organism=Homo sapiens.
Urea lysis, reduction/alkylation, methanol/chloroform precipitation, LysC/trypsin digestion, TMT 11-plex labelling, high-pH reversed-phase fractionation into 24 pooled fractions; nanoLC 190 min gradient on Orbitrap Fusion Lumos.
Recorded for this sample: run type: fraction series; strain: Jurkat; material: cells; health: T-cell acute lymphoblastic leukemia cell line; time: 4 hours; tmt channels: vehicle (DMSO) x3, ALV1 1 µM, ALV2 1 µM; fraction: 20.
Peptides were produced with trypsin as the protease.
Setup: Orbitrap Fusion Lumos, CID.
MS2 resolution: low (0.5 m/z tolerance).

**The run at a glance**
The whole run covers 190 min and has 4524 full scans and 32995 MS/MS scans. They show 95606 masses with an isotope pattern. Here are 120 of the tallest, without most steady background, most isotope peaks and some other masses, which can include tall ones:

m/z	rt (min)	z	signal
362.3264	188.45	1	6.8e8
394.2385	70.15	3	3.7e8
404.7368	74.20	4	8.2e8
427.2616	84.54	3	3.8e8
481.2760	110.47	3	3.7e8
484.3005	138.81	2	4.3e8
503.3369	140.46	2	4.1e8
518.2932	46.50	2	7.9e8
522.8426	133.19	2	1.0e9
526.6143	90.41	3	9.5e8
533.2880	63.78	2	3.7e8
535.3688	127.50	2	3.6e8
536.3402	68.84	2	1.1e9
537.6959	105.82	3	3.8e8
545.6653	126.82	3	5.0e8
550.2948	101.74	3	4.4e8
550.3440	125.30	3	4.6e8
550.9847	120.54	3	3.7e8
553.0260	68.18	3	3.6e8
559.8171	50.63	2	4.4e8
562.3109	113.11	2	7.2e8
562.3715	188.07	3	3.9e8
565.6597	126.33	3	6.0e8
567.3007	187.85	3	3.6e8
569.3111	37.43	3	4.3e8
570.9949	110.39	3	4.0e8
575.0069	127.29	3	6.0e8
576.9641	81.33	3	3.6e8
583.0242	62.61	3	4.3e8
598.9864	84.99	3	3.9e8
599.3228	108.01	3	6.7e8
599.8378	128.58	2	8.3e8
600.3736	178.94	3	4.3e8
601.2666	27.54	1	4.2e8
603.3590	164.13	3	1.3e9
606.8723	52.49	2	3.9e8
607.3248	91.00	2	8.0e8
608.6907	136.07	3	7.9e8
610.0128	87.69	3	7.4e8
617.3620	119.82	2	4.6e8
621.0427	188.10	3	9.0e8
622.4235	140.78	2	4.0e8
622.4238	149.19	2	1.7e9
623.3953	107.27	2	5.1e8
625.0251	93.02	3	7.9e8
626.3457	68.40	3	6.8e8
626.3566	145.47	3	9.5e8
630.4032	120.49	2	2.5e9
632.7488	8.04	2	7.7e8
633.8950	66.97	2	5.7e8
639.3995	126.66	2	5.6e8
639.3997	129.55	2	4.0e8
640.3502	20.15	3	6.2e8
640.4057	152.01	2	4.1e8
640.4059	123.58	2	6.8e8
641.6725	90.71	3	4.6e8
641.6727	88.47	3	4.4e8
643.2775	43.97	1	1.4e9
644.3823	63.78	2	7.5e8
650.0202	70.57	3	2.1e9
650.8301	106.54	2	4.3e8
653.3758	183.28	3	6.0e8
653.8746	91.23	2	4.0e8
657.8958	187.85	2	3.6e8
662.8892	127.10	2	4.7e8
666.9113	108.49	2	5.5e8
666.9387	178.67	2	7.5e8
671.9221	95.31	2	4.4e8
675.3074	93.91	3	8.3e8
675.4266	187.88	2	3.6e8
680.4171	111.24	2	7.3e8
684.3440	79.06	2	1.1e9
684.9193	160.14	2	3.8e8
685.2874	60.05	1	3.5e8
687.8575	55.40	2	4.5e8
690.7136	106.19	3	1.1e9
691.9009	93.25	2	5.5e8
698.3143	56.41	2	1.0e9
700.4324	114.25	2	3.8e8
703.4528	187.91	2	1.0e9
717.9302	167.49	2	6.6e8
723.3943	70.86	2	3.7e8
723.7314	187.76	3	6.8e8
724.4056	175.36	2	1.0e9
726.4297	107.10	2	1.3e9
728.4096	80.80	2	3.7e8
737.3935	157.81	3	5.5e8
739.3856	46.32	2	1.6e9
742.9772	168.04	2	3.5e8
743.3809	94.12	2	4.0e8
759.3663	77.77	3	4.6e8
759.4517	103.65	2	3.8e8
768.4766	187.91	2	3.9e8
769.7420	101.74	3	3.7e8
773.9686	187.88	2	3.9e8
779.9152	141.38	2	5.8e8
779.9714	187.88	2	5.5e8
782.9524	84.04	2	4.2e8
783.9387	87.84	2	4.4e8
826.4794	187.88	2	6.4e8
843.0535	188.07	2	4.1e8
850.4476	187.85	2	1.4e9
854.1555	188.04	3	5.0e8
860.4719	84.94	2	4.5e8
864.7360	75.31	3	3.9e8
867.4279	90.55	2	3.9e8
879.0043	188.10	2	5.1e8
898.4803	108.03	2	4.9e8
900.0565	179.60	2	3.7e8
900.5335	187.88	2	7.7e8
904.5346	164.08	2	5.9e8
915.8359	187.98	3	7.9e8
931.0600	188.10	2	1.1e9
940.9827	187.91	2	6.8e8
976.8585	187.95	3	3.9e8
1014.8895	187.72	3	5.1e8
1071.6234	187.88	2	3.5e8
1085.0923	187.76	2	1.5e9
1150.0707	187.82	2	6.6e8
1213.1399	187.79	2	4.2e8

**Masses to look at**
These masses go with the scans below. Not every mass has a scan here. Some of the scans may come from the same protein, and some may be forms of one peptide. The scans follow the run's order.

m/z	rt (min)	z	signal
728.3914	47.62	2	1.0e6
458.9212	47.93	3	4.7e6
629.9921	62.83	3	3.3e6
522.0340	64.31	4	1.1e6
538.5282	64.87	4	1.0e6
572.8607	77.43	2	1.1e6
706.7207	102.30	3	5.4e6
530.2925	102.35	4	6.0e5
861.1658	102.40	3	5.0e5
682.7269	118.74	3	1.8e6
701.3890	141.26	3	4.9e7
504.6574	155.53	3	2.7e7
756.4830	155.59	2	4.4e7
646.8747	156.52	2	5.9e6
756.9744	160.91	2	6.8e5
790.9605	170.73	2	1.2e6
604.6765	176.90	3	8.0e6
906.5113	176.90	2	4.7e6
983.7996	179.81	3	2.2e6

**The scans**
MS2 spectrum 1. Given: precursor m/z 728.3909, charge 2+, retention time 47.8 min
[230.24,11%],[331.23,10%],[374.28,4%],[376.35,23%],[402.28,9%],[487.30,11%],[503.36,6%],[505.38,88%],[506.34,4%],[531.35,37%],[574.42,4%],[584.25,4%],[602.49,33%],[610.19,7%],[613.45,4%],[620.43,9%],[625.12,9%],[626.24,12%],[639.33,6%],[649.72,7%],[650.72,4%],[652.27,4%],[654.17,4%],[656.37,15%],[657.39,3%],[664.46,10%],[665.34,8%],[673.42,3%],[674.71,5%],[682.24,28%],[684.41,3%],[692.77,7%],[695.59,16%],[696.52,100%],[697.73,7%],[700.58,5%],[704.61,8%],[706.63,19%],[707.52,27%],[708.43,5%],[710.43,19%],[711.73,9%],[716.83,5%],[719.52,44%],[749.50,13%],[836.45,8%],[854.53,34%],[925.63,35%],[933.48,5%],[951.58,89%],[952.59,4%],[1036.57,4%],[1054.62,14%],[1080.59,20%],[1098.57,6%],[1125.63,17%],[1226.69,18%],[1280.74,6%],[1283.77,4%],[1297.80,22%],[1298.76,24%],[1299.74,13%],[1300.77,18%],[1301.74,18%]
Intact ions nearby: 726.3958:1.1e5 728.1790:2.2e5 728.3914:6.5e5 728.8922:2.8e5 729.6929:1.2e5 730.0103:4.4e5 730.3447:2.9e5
Candidates:
1. [TMT6plex]-TAEAFSDEK[TMT6plex] (prob. 99%)
Peak assignments: 376.35 y1, 505.38 y2, 620.43 y3, 707.52 y4, 854.53 y5, 925.63 y6, 1054.62 y7, 1125.63 y8, 331.23 b1, 402.28 b2, 531.35 b3, 602.49 b4, 749.50 b5, 951.58 b7, 1080.59 b8, 487.30 y2-H2O, 1036.57 y7-H2O, 933.48 b7-H2O, 374.28 a2, 503.36 a3, 574.42 a4, 719.52 prec-H2O++, 506.34 y2 M+1, 708.43 y4 M+1, 952.59 b7 M+1

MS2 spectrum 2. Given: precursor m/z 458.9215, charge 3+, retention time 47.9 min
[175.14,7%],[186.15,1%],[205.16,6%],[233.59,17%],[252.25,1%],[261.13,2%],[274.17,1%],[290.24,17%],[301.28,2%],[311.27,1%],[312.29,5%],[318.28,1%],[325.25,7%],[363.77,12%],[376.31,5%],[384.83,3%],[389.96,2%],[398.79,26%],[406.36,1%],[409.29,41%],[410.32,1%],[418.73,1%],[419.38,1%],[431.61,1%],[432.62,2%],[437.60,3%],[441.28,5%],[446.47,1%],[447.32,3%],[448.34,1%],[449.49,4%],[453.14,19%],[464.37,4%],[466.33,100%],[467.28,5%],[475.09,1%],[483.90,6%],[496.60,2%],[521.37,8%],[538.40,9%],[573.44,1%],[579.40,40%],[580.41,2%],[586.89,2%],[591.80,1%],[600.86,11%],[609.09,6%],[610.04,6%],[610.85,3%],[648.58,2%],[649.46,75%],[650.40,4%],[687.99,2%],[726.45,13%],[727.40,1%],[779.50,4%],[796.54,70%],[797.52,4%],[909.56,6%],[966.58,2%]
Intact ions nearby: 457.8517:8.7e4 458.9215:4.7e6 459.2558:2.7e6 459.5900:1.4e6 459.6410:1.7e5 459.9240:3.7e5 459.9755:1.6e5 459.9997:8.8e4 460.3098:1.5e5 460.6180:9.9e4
Candidates:
1. [TMT6plex]-AYGQFIGPHR (prob. 99%)
Peak assignments: 175.14 y1, 312.29 y2, 409.29 y3, 205.16 y3++, 466.33 y4, 233.59 y4++, 579.40 y5, 290.24 y5++, 726.45 y6, 363.77 y6++, 301.28 b1, 464.37 b2, 521.37 b3, 649.46 b4, 796.54 b5, 398.79 b5++, 909.56 b6, 966.58 b7, 483.90 b7++, 600.86 b9++, 779.50 b5-NH3, 389.96 b5-H2O++, 453.14 prec-H2O+++, 410.32 y3 M+1, 467.28 y4 M+1, 580.41 y5 M+1, 650.40 b4 M+1, 727.40 y6 M+1, 797.52 b5 M+1

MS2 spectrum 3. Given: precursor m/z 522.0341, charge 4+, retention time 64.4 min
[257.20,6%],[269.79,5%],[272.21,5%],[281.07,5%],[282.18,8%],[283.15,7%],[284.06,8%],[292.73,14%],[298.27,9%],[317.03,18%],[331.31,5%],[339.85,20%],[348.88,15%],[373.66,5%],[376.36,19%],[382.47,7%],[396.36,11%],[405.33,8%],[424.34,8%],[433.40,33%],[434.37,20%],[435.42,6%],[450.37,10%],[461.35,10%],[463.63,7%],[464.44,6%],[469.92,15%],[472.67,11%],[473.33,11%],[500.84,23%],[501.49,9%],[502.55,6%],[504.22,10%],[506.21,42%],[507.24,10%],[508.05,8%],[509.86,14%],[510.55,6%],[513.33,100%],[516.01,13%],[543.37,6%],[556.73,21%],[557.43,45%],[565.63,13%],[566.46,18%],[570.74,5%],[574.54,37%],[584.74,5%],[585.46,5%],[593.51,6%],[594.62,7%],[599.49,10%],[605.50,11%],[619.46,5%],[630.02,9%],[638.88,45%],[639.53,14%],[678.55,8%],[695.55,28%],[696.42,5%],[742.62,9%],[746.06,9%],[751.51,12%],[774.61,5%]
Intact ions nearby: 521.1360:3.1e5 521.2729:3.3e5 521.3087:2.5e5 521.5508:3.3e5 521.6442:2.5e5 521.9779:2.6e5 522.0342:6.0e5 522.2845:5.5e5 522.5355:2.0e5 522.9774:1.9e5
Candidates:
1. [TMT6plex]-GHNGTIEFTSLDAHK[TMT6plex] (prob. 99%)
Peak assignments: 376.36 y1, 513.33 y2, 450.37 y6++, 500.84 y7++, 574.54 y8++, 638.88 y9++, 695.55 y10++, 746.06 y11++, 774.61 y12++, 424.34 b2, 298.27 b4++, 348.88 b5++, 469.92 b7++, 543.37 b8++, 751.51 b12++

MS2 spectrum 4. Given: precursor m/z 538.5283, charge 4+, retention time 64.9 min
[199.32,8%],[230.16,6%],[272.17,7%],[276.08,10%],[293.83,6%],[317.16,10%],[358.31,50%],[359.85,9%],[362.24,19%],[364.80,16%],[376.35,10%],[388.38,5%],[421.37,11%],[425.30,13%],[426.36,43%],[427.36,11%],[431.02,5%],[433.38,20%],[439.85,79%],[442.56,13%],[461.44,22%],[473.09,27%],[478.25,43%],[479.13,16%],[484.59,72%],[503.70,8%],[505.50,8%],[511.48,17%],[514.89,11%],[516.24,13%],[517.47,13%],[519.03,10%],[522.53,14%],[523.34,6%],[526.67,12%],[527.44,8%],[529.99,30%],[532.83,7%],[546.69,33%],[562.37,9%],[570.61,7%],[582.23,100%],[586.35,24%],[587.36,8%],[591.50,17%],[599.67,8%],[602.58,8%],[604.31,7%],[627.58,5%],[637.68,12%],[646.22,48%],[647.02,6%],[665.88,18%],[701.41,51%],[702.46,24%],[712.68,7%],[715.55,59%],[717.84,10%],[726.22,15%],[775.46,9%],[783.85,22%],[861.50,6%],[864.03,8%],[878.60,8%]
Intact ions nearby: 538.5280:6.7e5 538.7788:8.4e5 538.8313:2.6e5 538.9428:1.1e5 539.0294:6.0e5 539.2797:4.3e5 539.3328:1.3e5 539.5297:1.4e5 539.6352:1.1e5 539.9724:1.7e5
Candidates:
1. [TMT6plex]-PVC[Carbamidomethyl]DC[Carbamidomethyl]QAHLLWNRPR (prob. 99%)
Peak assignments: 272.17 y2, 421.37 y6++, 478.25 y7++, 546.69 y8++, 582.23 y9++, 388.38 y9+++, 646.22 y10++, 726.22 y11++, 484.59 y11+++, 783.85 y12++, 426.36 b2, 586.35 b3, 701.41 b4, 861.50 b5, 712.68 b10++, 364.80 y8+++ or y5++, 427.36 b2 M+1, 587.36 b3 M+1, 702.46 b4 M+1

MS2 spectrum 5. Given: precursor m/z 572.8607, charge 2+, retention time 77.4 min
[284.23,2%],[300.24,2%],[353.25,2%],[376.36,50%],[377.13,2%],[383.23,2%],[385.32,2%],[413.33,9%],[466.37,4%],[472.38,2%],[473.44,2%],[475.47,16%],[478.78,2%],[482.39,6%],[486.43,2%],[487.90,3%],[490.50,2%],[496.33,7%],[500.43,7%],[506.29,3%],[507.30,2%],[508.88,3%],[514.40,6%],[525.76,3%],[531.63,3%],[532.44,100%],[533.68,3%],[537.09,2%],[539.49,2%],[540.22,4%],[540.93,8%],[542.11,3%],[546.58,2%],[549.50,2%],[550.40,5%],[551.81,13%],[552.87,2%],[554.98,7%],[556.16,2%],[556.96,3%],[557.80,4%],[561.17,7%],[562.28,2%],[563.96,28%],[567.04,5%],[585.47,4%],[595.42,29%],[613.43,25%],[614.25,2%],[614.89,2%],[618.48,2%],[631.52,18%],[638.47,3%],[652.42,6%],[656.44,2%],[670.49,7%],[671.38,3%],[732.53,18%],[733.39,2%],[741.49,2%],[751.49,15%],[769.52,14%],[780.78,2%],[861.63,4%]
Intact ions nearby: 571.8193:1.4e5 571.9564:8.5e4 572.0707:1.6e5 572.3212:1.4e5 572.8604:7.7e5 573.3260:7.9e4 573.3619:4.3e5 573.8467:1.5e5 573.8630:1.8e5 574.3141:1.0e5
Candidates:
1. IGLETVGVK[TMT6plex] (prob. 99%)
Peak assignments: 376.36 y1, 475.47 y2, 532.44 y3, 631.52 y4, 732.53 y5, 861.63 y6, 487.90 y7++, 413.33 b4, 613.43 b6, 670.49 b7, 769.52 b8, 496.33 b5-H2O, 595.42 b6-H2O, 652.42 b7-H2O, 751.49 b8-H2O, 585.47 a6, 741.49 a8, 563.96 prec-H2O++, 614.25 b6 M+1, 671.38 b7 M+1, 733.39 y5 M+1

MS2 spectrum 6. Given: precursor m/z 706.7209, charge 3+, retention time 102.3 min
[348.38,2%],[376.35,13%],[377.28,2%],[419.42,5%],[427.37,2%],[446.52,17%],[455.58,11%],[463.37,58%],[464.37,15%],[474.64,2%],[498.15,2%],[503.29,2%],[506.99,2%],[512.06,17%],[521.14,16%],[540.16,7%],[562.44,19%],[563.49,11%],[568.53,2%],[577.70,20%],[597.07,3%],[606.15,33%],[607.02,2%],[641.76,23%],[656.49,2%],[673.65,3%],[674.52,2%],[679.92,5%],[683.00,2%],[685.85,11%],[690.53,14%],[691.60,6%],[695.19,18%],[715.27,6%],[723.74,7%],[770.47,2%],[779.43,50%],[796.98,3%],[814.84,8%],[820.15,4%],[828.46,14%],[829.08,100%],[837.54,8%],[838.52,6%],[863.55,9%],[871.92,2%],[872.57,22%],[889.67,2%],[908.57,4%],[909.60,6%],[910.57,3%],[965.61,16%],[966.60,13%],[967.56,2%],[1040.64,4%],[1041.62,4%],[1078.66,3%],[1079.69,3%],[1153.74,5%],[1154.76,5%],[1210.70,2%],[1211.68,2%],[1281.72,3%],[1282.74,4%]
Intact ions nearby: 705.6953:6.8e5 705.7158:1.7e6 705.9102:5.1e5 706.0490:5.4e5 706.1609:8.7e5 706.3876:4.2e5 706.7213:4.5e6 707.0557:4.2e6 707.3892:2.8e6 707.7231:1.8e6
Candidates:
1. [TMT6plex]-GGHVDLTMLGAM[Oxidation]QVSK[TMT6plex] (prob. 99%)
Peak assignments: 376.35 y1, 463.37 y2, 562.44 y3, 690.53 y4, 837.54 y5, 419.42 y5++, 908.57 y6, 965.61 y7, 1078.66 y8, 348.38 b5++, 909.60 b7, 455.58 b7++, 1040.64 b8, 521.14 b8++, 1153.74 b9, 577.70 b9++, 1210.70 b10, 606.15 b10++, 1281.72 b11, 641.76 b11++, 828.46 b14++, 871.92 b15++, 512.06 b8-H2O++, 377.28 y1 M+1, 464.37 y2 M+1, 691.60 y4 M+1, 910.57 b7 M+1

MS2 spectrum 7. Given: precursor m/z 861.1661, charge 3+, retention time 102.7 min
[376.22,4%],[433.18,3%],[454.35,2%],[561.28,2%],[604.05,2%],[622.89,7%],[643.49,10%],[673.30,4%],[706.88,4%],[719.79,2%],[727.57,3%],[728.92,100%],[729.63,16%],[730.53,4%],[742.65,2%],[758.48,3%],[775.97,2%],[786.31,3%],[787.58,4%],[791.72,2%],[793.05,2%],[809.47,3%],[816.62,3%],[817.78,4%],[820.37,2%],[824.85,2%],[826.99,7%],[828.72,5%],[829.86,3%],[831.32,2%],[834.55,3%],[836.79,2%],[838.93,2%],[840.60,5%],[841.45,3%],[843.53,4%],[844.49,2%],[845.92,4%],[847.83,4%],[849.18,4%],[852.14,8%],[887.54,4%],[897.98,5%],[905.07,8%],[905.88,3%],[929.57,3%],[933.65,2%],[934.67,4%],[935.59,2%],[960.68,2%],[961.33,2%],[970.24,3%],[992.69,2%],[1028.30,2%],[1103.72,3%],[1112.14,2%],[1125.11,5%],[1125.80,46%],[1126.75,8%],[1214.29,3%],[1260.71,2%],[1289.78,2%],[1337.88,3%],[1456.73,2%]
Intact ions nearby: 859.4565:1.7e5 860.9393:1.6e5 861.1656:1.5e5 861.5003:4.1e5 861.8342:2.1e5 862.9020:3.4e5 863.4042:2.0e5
Candidates:
1. [TMT6plex]-EGTGALEK[TMT6plex]PDPVAAGSPGLK[TMT6plex] (prob. 99%)
Peak assignments: 643.49 y4, 787.58 y6, 929.57 y8, 1125.80 y10, 1337.88 y12, 1112.14 y19++, 758.48 b6, 887.54 b7, 622.89 b8++, 728.92 b10++, 826.99 b12++, 970.24 b16++, 840.60 y7-H2O, 841.45 y7-H2O M+1, 1126.75 y10 M+1

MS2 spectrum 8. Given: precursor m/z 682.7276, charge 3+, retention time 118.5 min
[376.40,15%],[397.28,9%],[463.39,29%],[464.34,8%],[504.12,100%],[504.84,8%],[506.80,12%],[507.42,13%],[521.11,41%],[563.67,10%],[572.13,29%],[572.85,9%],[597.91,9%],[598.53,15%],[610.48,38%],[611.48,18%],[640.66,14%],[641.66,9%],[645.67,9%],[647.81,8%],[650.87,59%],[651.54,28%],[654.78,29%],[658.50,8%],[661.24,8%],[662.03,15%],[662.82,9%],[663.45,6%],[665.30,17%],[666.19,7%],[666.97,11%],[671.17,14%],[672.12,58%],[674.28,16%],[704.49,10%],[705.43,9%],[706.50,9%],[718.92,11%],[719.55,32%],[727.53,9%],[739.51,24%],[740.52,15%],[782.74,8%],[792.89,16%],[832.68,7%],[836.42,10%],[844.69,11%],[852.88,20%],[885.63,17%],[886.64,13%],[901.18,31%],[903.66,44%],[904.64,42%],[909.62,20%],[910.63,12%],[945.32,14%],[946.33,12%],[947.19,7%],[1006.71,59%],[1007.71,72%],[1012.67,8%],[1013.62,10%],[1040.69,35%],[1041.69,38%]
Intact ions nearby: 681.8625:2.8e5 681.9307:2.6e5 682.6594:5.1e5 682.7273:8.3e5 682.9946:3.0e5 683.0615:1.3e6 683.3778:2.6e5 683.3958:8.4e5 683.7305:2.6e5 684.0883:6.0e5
Candidates:
1. [TMT6plex]-ILTTSSAHPGLEFSK[TMT6plex] (prob. 99%)
Peak assignments: 376.40 y1, 463.39 y2, 610.48 y3, 739.51 y4, 909.62 y6, 1006.71 y7, 504.12 y7++, 651.54 y10++, 658.50 b4, 832.68 b6, 903.66 b7, 1040.69 b8, 521.11 b8++, 597.91 b10++, 718.92 b12++, 727.53 b5-H2O, 885.63 b7-H2O, 464.34 y2 M+1, 611.48 y3 M+1, 910.63 y6 M+1

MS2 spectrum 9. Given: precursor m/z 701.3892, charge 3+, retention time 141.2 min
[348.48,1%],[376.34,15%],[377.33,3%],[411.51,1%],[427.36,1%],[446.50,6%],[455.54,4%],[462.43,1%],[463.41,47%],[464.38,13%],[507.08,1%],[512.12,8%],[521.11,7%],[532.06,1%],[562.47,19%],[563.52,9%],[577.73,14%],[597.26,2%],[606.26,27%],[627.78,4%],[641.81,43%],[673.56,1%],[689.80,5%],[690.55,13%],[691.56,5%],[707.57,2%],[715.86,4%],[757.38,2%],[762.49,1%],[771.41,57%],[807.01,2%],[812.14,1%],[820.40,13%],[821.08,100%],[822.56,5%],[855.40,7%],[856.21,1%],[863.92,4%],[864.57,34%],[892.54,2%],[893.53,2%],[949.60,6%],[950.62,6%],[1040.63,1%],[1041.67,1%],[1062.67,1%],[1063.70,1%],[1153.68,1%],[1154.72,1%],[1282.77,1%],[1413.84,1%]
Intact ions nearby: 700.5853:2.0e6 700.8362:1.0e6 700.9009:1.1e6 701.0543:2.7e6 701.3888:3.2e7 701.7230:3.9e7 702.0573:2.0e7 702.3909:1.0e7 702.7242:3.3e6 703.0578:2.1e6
Against scan 6, the neutral mass is about 16.00 Da lighter. The peaks in common include that scan's b8++, b9, b9++, b11++, y1, y2, y3 and y4. Shifted by that mass, divided by the ion's charge: scan 6's b14++ to 820.40, b15++ to 863.92, y6 to 892.54, y7 to 949.60, y8 to 1062.67.
Candidates:
1. [TMT6plex]-GGHVDLTMLGAMQVSK[TMT6plex] (prob. 99%)
Peak assignments: 376.34 y1, 463.41 y2, 562.47 y3, 690.55 y4, 892.54 y6, 949.60 y7, 1062.67 y8, 455.54 b7++, 1040.63 b8, 521.11 b8++, 1153.68 b9, 577.73 b9++, 641.81 b11++, 820.40 b14++, 863.92 b15++, 606.26 y15+++ or b10++, 377.33 y1 M+1, 464.38 y2 M+1, 563.52 y3 M+1, 691.56 y4 M+1

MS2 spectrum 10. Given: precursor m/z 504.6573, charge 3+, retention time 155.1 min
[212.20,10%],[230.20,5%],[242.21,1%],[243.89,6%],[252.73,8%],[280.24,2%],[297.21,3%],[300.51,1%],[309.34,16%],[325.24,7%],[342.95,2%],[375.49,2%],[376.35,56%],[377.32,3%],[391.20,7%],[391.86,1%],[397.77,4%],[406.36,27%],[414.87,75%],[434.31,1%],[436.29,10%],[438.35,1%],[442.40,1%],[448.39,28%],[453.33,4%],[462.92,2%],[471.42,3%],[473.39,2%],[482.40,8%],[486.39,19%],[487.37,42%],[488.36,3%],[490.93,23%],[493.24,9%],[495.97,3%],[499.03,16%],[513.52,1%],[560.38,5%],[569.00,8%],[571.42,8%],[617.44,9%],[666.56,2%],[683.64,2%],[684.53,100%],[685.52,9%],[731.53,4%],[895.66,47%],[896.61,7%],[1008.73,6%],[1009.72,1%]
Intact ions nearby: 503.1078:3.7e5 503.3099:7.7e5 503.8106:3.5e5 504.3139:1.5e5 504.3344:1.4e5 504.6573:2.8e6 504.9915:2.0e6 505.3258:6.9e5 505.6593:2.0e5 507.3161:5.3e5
Candidates:
1. [TMT6plex]-VIELPNIQK[TMT6plex] (prob. 99%)
Peak assignments: 376.35 y1, 252.73 y2++, 617.44 y3, 309.34 y3++, 731.53 y4, 414.87 y5++, 471.42 y6++, 442.40 b2, 571.42 b3, 684.53 b4, 895.66 b6, 448.39 b6++, 1008.73 b7, 569.00 b8++, 486.39 y2-H2O, 487.37 y2-NH3, 666.56 b4-H2O, 495.97 b7-H2O++, 499.03 prec-H2O+++, 377.32 y1 M+1, 488.36 y2-NH3 M+1, 685.52 b4 M+1, 896.61 b6 M+1, 1009.72 b7 M+1

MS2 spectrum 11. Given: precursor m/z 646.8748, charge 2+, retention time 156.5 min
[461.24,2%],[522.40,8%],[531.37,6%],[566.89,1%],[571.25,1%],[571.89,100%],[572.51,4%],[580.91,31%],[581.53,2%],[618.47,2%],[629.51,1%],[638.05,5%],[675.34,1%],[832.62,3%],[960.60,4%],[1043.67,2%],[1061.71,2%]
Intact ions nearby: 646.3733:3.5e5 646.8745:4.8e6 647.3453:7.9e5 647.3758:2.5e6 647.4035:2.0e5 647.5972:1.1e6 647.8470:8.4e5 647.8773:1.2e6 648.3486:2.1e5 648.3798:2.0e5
Candidates:
1. [TMT6plex]-QLFTLQTVN (prob. 90%)
Peak assignments: 461.24 y4, 618.47 b3, 832.62 b5, 960.60 b6, 1061.71 b7, 1043.67 b7-H2O, 638.05 prec-H2O++

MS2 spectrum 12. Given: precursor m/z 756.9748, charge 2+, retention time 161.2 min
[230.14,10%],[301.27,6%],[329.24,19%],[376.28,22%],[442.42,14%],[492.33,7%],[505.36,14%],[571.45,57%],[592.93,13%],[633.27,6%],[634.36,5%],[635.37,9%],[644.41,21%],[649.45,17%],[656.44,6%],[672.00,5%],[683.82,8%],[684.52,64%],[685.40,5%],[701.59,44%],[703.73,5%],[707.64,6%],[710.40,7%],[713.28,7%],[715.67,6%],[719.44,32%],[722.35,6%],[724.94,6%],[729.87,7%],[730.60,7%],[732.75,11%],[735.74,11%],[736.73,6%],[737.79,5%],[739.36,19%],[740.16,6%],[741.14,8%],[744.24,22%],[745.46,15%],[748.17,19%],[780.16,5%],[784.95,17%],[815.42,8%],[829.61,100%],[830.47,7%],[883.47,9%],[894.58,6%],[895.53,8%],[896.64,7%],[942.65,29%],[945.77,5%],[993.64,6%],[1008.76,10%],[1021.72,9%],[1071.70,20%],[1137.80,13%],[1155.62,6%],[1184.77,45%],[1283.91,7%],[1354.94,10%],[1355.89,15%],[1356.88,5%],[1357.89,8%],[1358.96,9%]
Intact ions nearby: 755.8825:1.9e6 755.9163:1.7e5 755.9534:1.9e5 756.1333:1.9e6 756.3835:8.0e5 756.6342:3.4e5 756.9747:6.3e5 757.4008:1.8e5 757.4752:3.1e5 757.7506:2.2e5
Against scan 10, this peptide measures about 0.98 Da heavier. Recurring here: that scan's b2, b3, b4, b6, b7 and y1.
Candidates:
1. [TMT6plex]-VIELPNIQ[Deamidated]K[TMT6plex] (prob. 99%)
Peak assignments: 376.28 y1, 505.36 y2, 829.61 y5, 942.65 y6, 1071.70 y7, 1184.77 y8, 592.93 y8++, 329.24 b1, 442.42 b2, 571.45 b3, 684.52 b4, 895.53 b6, 1008.76 b7, 1137.80 b8, 301.27 a1, 656.44 a4, 748.17 prec-H2O++, 685.40 b4 M+1, 830.47 y5 M+1

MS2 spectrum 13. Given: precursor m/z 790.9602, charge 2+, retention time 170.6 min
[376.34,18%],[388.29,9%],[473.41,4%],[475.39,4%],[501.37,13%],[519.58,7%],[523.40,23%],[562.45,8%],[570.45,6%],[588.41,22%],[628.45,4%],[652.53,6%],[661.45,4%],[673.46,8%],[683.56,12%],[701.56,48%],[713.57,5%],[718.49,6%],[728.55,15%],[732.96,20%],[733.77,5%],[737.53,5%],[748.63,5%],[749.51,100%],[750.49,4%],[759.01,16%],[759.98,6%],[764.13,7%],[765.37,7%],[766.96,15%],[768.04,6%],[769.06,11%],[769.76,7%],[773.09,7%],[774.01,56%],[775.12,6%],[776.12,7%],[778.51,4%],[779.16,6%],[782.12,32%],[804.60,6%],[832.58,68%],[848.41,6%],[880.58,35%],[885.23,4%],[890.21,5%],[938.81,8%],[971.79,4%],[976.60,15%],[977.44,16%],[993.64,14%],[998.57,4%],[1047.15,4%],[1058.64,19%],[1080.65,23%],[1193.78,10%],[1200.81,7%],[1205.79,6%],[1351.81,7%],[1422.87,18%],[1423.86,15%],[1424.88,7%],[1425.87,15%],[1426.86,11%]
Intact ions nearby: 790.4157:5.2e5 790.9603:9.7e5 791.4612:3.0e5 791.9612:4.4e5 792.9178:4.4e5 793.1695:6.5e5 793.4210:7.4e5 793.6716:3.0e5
Candidates:
1. [TMT6plex]-GTLSLMPEFK[TMT6plex] (prob. 99%)
Peak assignments: 376.34 y1, 523.40 y2, 652.53 y3, 749.51 y4, 880.58 y5, 993.64 y6, 1080.65 y7, 1193.78 y8, 388.29 b2, 501.37 b3, 588.41 b4, 701.56 b5, 832.58 b6, 1058.64 b8, 1205.79 b9, 976.60 y6-NH3, 570.45 b4-H2O, 683.56 b5-H2O, 473.41 a3, 673.46 a5, 804.60 a6, 782.12 prec-H2O++, 750.49 y4 M+1

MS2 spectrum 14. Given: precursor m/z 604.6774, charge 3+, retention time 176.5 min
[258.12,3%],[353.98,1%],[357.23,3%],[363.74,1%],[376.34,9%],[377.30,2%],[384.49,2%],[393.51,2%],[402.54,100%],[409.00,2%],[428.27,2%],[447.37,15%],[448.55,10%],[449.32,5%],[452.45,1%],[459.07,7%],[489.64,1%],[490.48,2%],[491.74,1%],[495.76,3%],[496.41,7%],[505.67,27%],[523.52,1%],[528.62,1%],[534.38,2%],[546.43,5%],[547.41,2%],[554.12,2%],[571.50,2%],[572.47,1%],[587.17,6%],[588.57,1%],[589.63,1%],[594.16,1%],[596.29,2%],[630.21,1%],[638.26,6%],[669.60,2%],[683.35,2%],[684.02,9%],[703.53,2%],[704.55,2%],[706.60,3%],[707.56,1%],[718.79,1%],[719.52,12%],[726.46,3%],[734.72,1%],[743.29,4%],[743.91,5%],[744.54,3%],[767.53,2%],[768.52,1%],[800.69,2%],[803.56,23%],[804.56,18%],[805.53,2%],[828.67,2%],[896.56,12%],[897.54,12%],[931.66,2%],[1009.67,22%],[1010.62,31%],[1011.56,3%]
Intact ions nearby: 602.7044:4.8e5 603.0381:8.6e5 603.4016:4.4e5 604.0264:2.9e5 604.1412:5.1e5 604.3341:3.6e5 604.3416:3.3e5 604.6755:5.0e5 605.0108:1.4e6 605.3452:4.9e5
Candidates:
1. [TMT6plex]-AFGYVEIPC[Carbamidomethyl]VAK[TMT6plex] (prob. 99%)
Peak assignments: 376.34 y1, 447.37 y2, 546.43 y3, 706.60 y4, 803.56 y5, 402.54 y5++, 459.07 y6++, 896.56 b6, 1009.67 b7, 505.67 b7++, 554.12 b8++, 496.41 b7-H2O++, 377.30 y1 M+1, 547.41 y3 M+1, 707.56 y4 M+1

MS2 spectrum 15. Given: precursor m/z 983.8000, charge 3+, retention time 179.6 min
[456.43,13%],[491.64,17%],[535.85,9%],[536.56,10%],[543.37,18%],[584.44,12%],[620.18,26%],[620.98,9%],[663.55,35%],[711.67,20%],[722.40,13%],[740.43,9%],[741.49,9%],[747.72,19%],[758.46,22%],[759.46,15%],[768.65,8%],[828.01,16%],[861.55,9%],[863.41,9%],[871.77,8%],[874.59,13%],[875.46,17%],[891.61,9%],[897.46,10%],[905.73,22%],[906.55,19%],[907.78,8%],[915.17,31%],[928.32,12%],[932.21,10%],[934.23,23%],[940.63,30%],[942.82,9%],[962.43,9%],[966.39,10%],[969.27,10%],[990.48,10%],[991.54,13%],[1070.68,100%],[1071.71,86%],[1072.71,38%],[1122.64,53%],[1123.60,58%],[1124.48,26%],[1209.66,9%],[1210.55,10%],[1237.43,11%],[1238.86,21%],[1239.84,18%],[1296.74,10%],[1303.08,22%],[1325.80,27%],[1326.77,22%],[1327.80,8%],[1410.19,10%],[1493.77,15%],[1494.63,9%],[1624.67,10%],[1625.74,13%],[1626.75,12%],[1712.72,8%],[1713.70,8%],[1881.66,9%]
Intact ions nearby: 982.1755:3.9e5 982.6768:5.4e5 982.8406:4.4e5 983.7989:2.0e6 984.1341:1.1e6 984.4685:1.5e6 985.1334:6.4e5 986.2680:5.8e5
Candidates:
1. [TMT6plex]-LLSPAGSSGAPASPAC[Carbamidomethyl]SSPPSSEFMDVN (prob. 90%)
Peak assignments: 928.32 y8, 1122.64 y10, 1209.66 y11, 1296.74 y12, 1624.67 y15, 456.43 b2, 543.37 b3, 711.67 b5, 768.65 b6, 942.82 b8, 1070.68 b10, 1238.86 b12, 1325.80 b13, 663.55 b13++, 1493.77 b15, 747.72 b15++, 905.73 b18-H2O++, 1071.71 b10 M+1, 1239.84 b12 M+1, 1326.77 b13 M+1, 1494.63 b15 M+1

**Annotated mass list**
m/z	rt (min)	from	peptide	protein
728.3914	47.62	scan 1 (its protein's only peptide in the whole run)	[TMT6plex]-TAEAFSDEK[TMT6plex]	TRMT5 (rests on one peptide)
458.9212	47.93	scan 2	[TMT6plex]-AYGQFIGPHR	TXNRD1
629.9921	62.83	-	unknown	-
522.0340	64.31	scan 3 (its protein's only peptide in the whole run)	[TMT6plex]-GHNGTIEFTSLDAHK[TMT6plex]	VRK2 (rests on one peptide)
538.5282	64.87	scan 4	[TMT6plex]-PVC[Carbamidomethyl]DC[Carbamidomethyl]QAHLLWNRPR	PRMT7
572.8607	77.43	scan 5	IGLETVGVK[TMT6plex]	TXNRD1
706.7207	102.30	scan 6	[TMT6plex]-GGHVDLTMLGAM[Oxidation]QVSK[TMT6plex]	OXCT1
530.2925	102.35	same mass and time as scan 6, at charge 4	[TMT6plex]-GGHVDLTMLGAM[Oxidation]QVSK[TMT6plex]	OXCT1
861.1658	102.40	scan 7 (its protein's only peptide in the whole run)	[TMT6plex]-EGTGALEK[TMT6plex]PDPVAAGSPGLK[TMT6plex]	ZNF764 (or a close relative) (rests on one peptide)
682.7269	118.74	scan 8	[TMT6plex]-ILTTSSAHPGLEFSK[TMT6plex]	FASTKD5
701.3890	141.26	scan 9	[TMT6plex]-GGHVDLTMLGAMQVSK[TMT6plex]	OXCT1
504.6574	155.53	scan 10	[TMT6plex]-VIELPNIQK[TMT6plex]	USP11
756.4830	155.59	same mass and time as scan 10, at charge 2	[TMT6plex]-VIELPNIQK[TMT6plex]	USP11
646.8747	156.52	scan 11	[TMT6plex]-QLFTLQTVN	USP11
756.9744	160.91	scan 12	[TMT6plex]-VIELPNIQ[Deamidated]K[TMT6plex]	USP11
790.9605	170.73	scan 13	[TMT6plex]-GTLSLMPEFK[TMT6plex]	PUS7L
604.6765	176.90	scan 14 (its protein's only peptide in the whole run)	[TMT6plex]-AFGYVEIPC[Carbamidomethyl]VAK[TMT6plex]	PPCDC (rests on one peptide)
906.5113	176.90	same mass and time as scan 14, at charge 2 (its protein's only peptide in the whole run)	[TMT6plex]-AFGYVEIPC[Carbamidomethyl]VAK[TMT6plex]	PPCDC (rests on one peptide)
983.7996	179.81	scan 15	[TMT6plex]-LLSPAGSSGAPASPAC[Carbamidomethyl]SSPPSSEFMDVN	USP11

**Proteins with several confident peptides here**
- Scans 2 and 5: 2 peptides of Thioredoxin reductase 1, cytoplasmic (TXNRD1, Q16881). These scans cover residues 280-289 and 450-458 of its 649 residues.
- Scans 10, 11, 12 and 15: 3 peptides of Ubiquitin carboxyl-terminal hydrolase 11 (USP11, P51784). These scans cover residues 183-191, 715-723 and 936-963 of its 963 residues.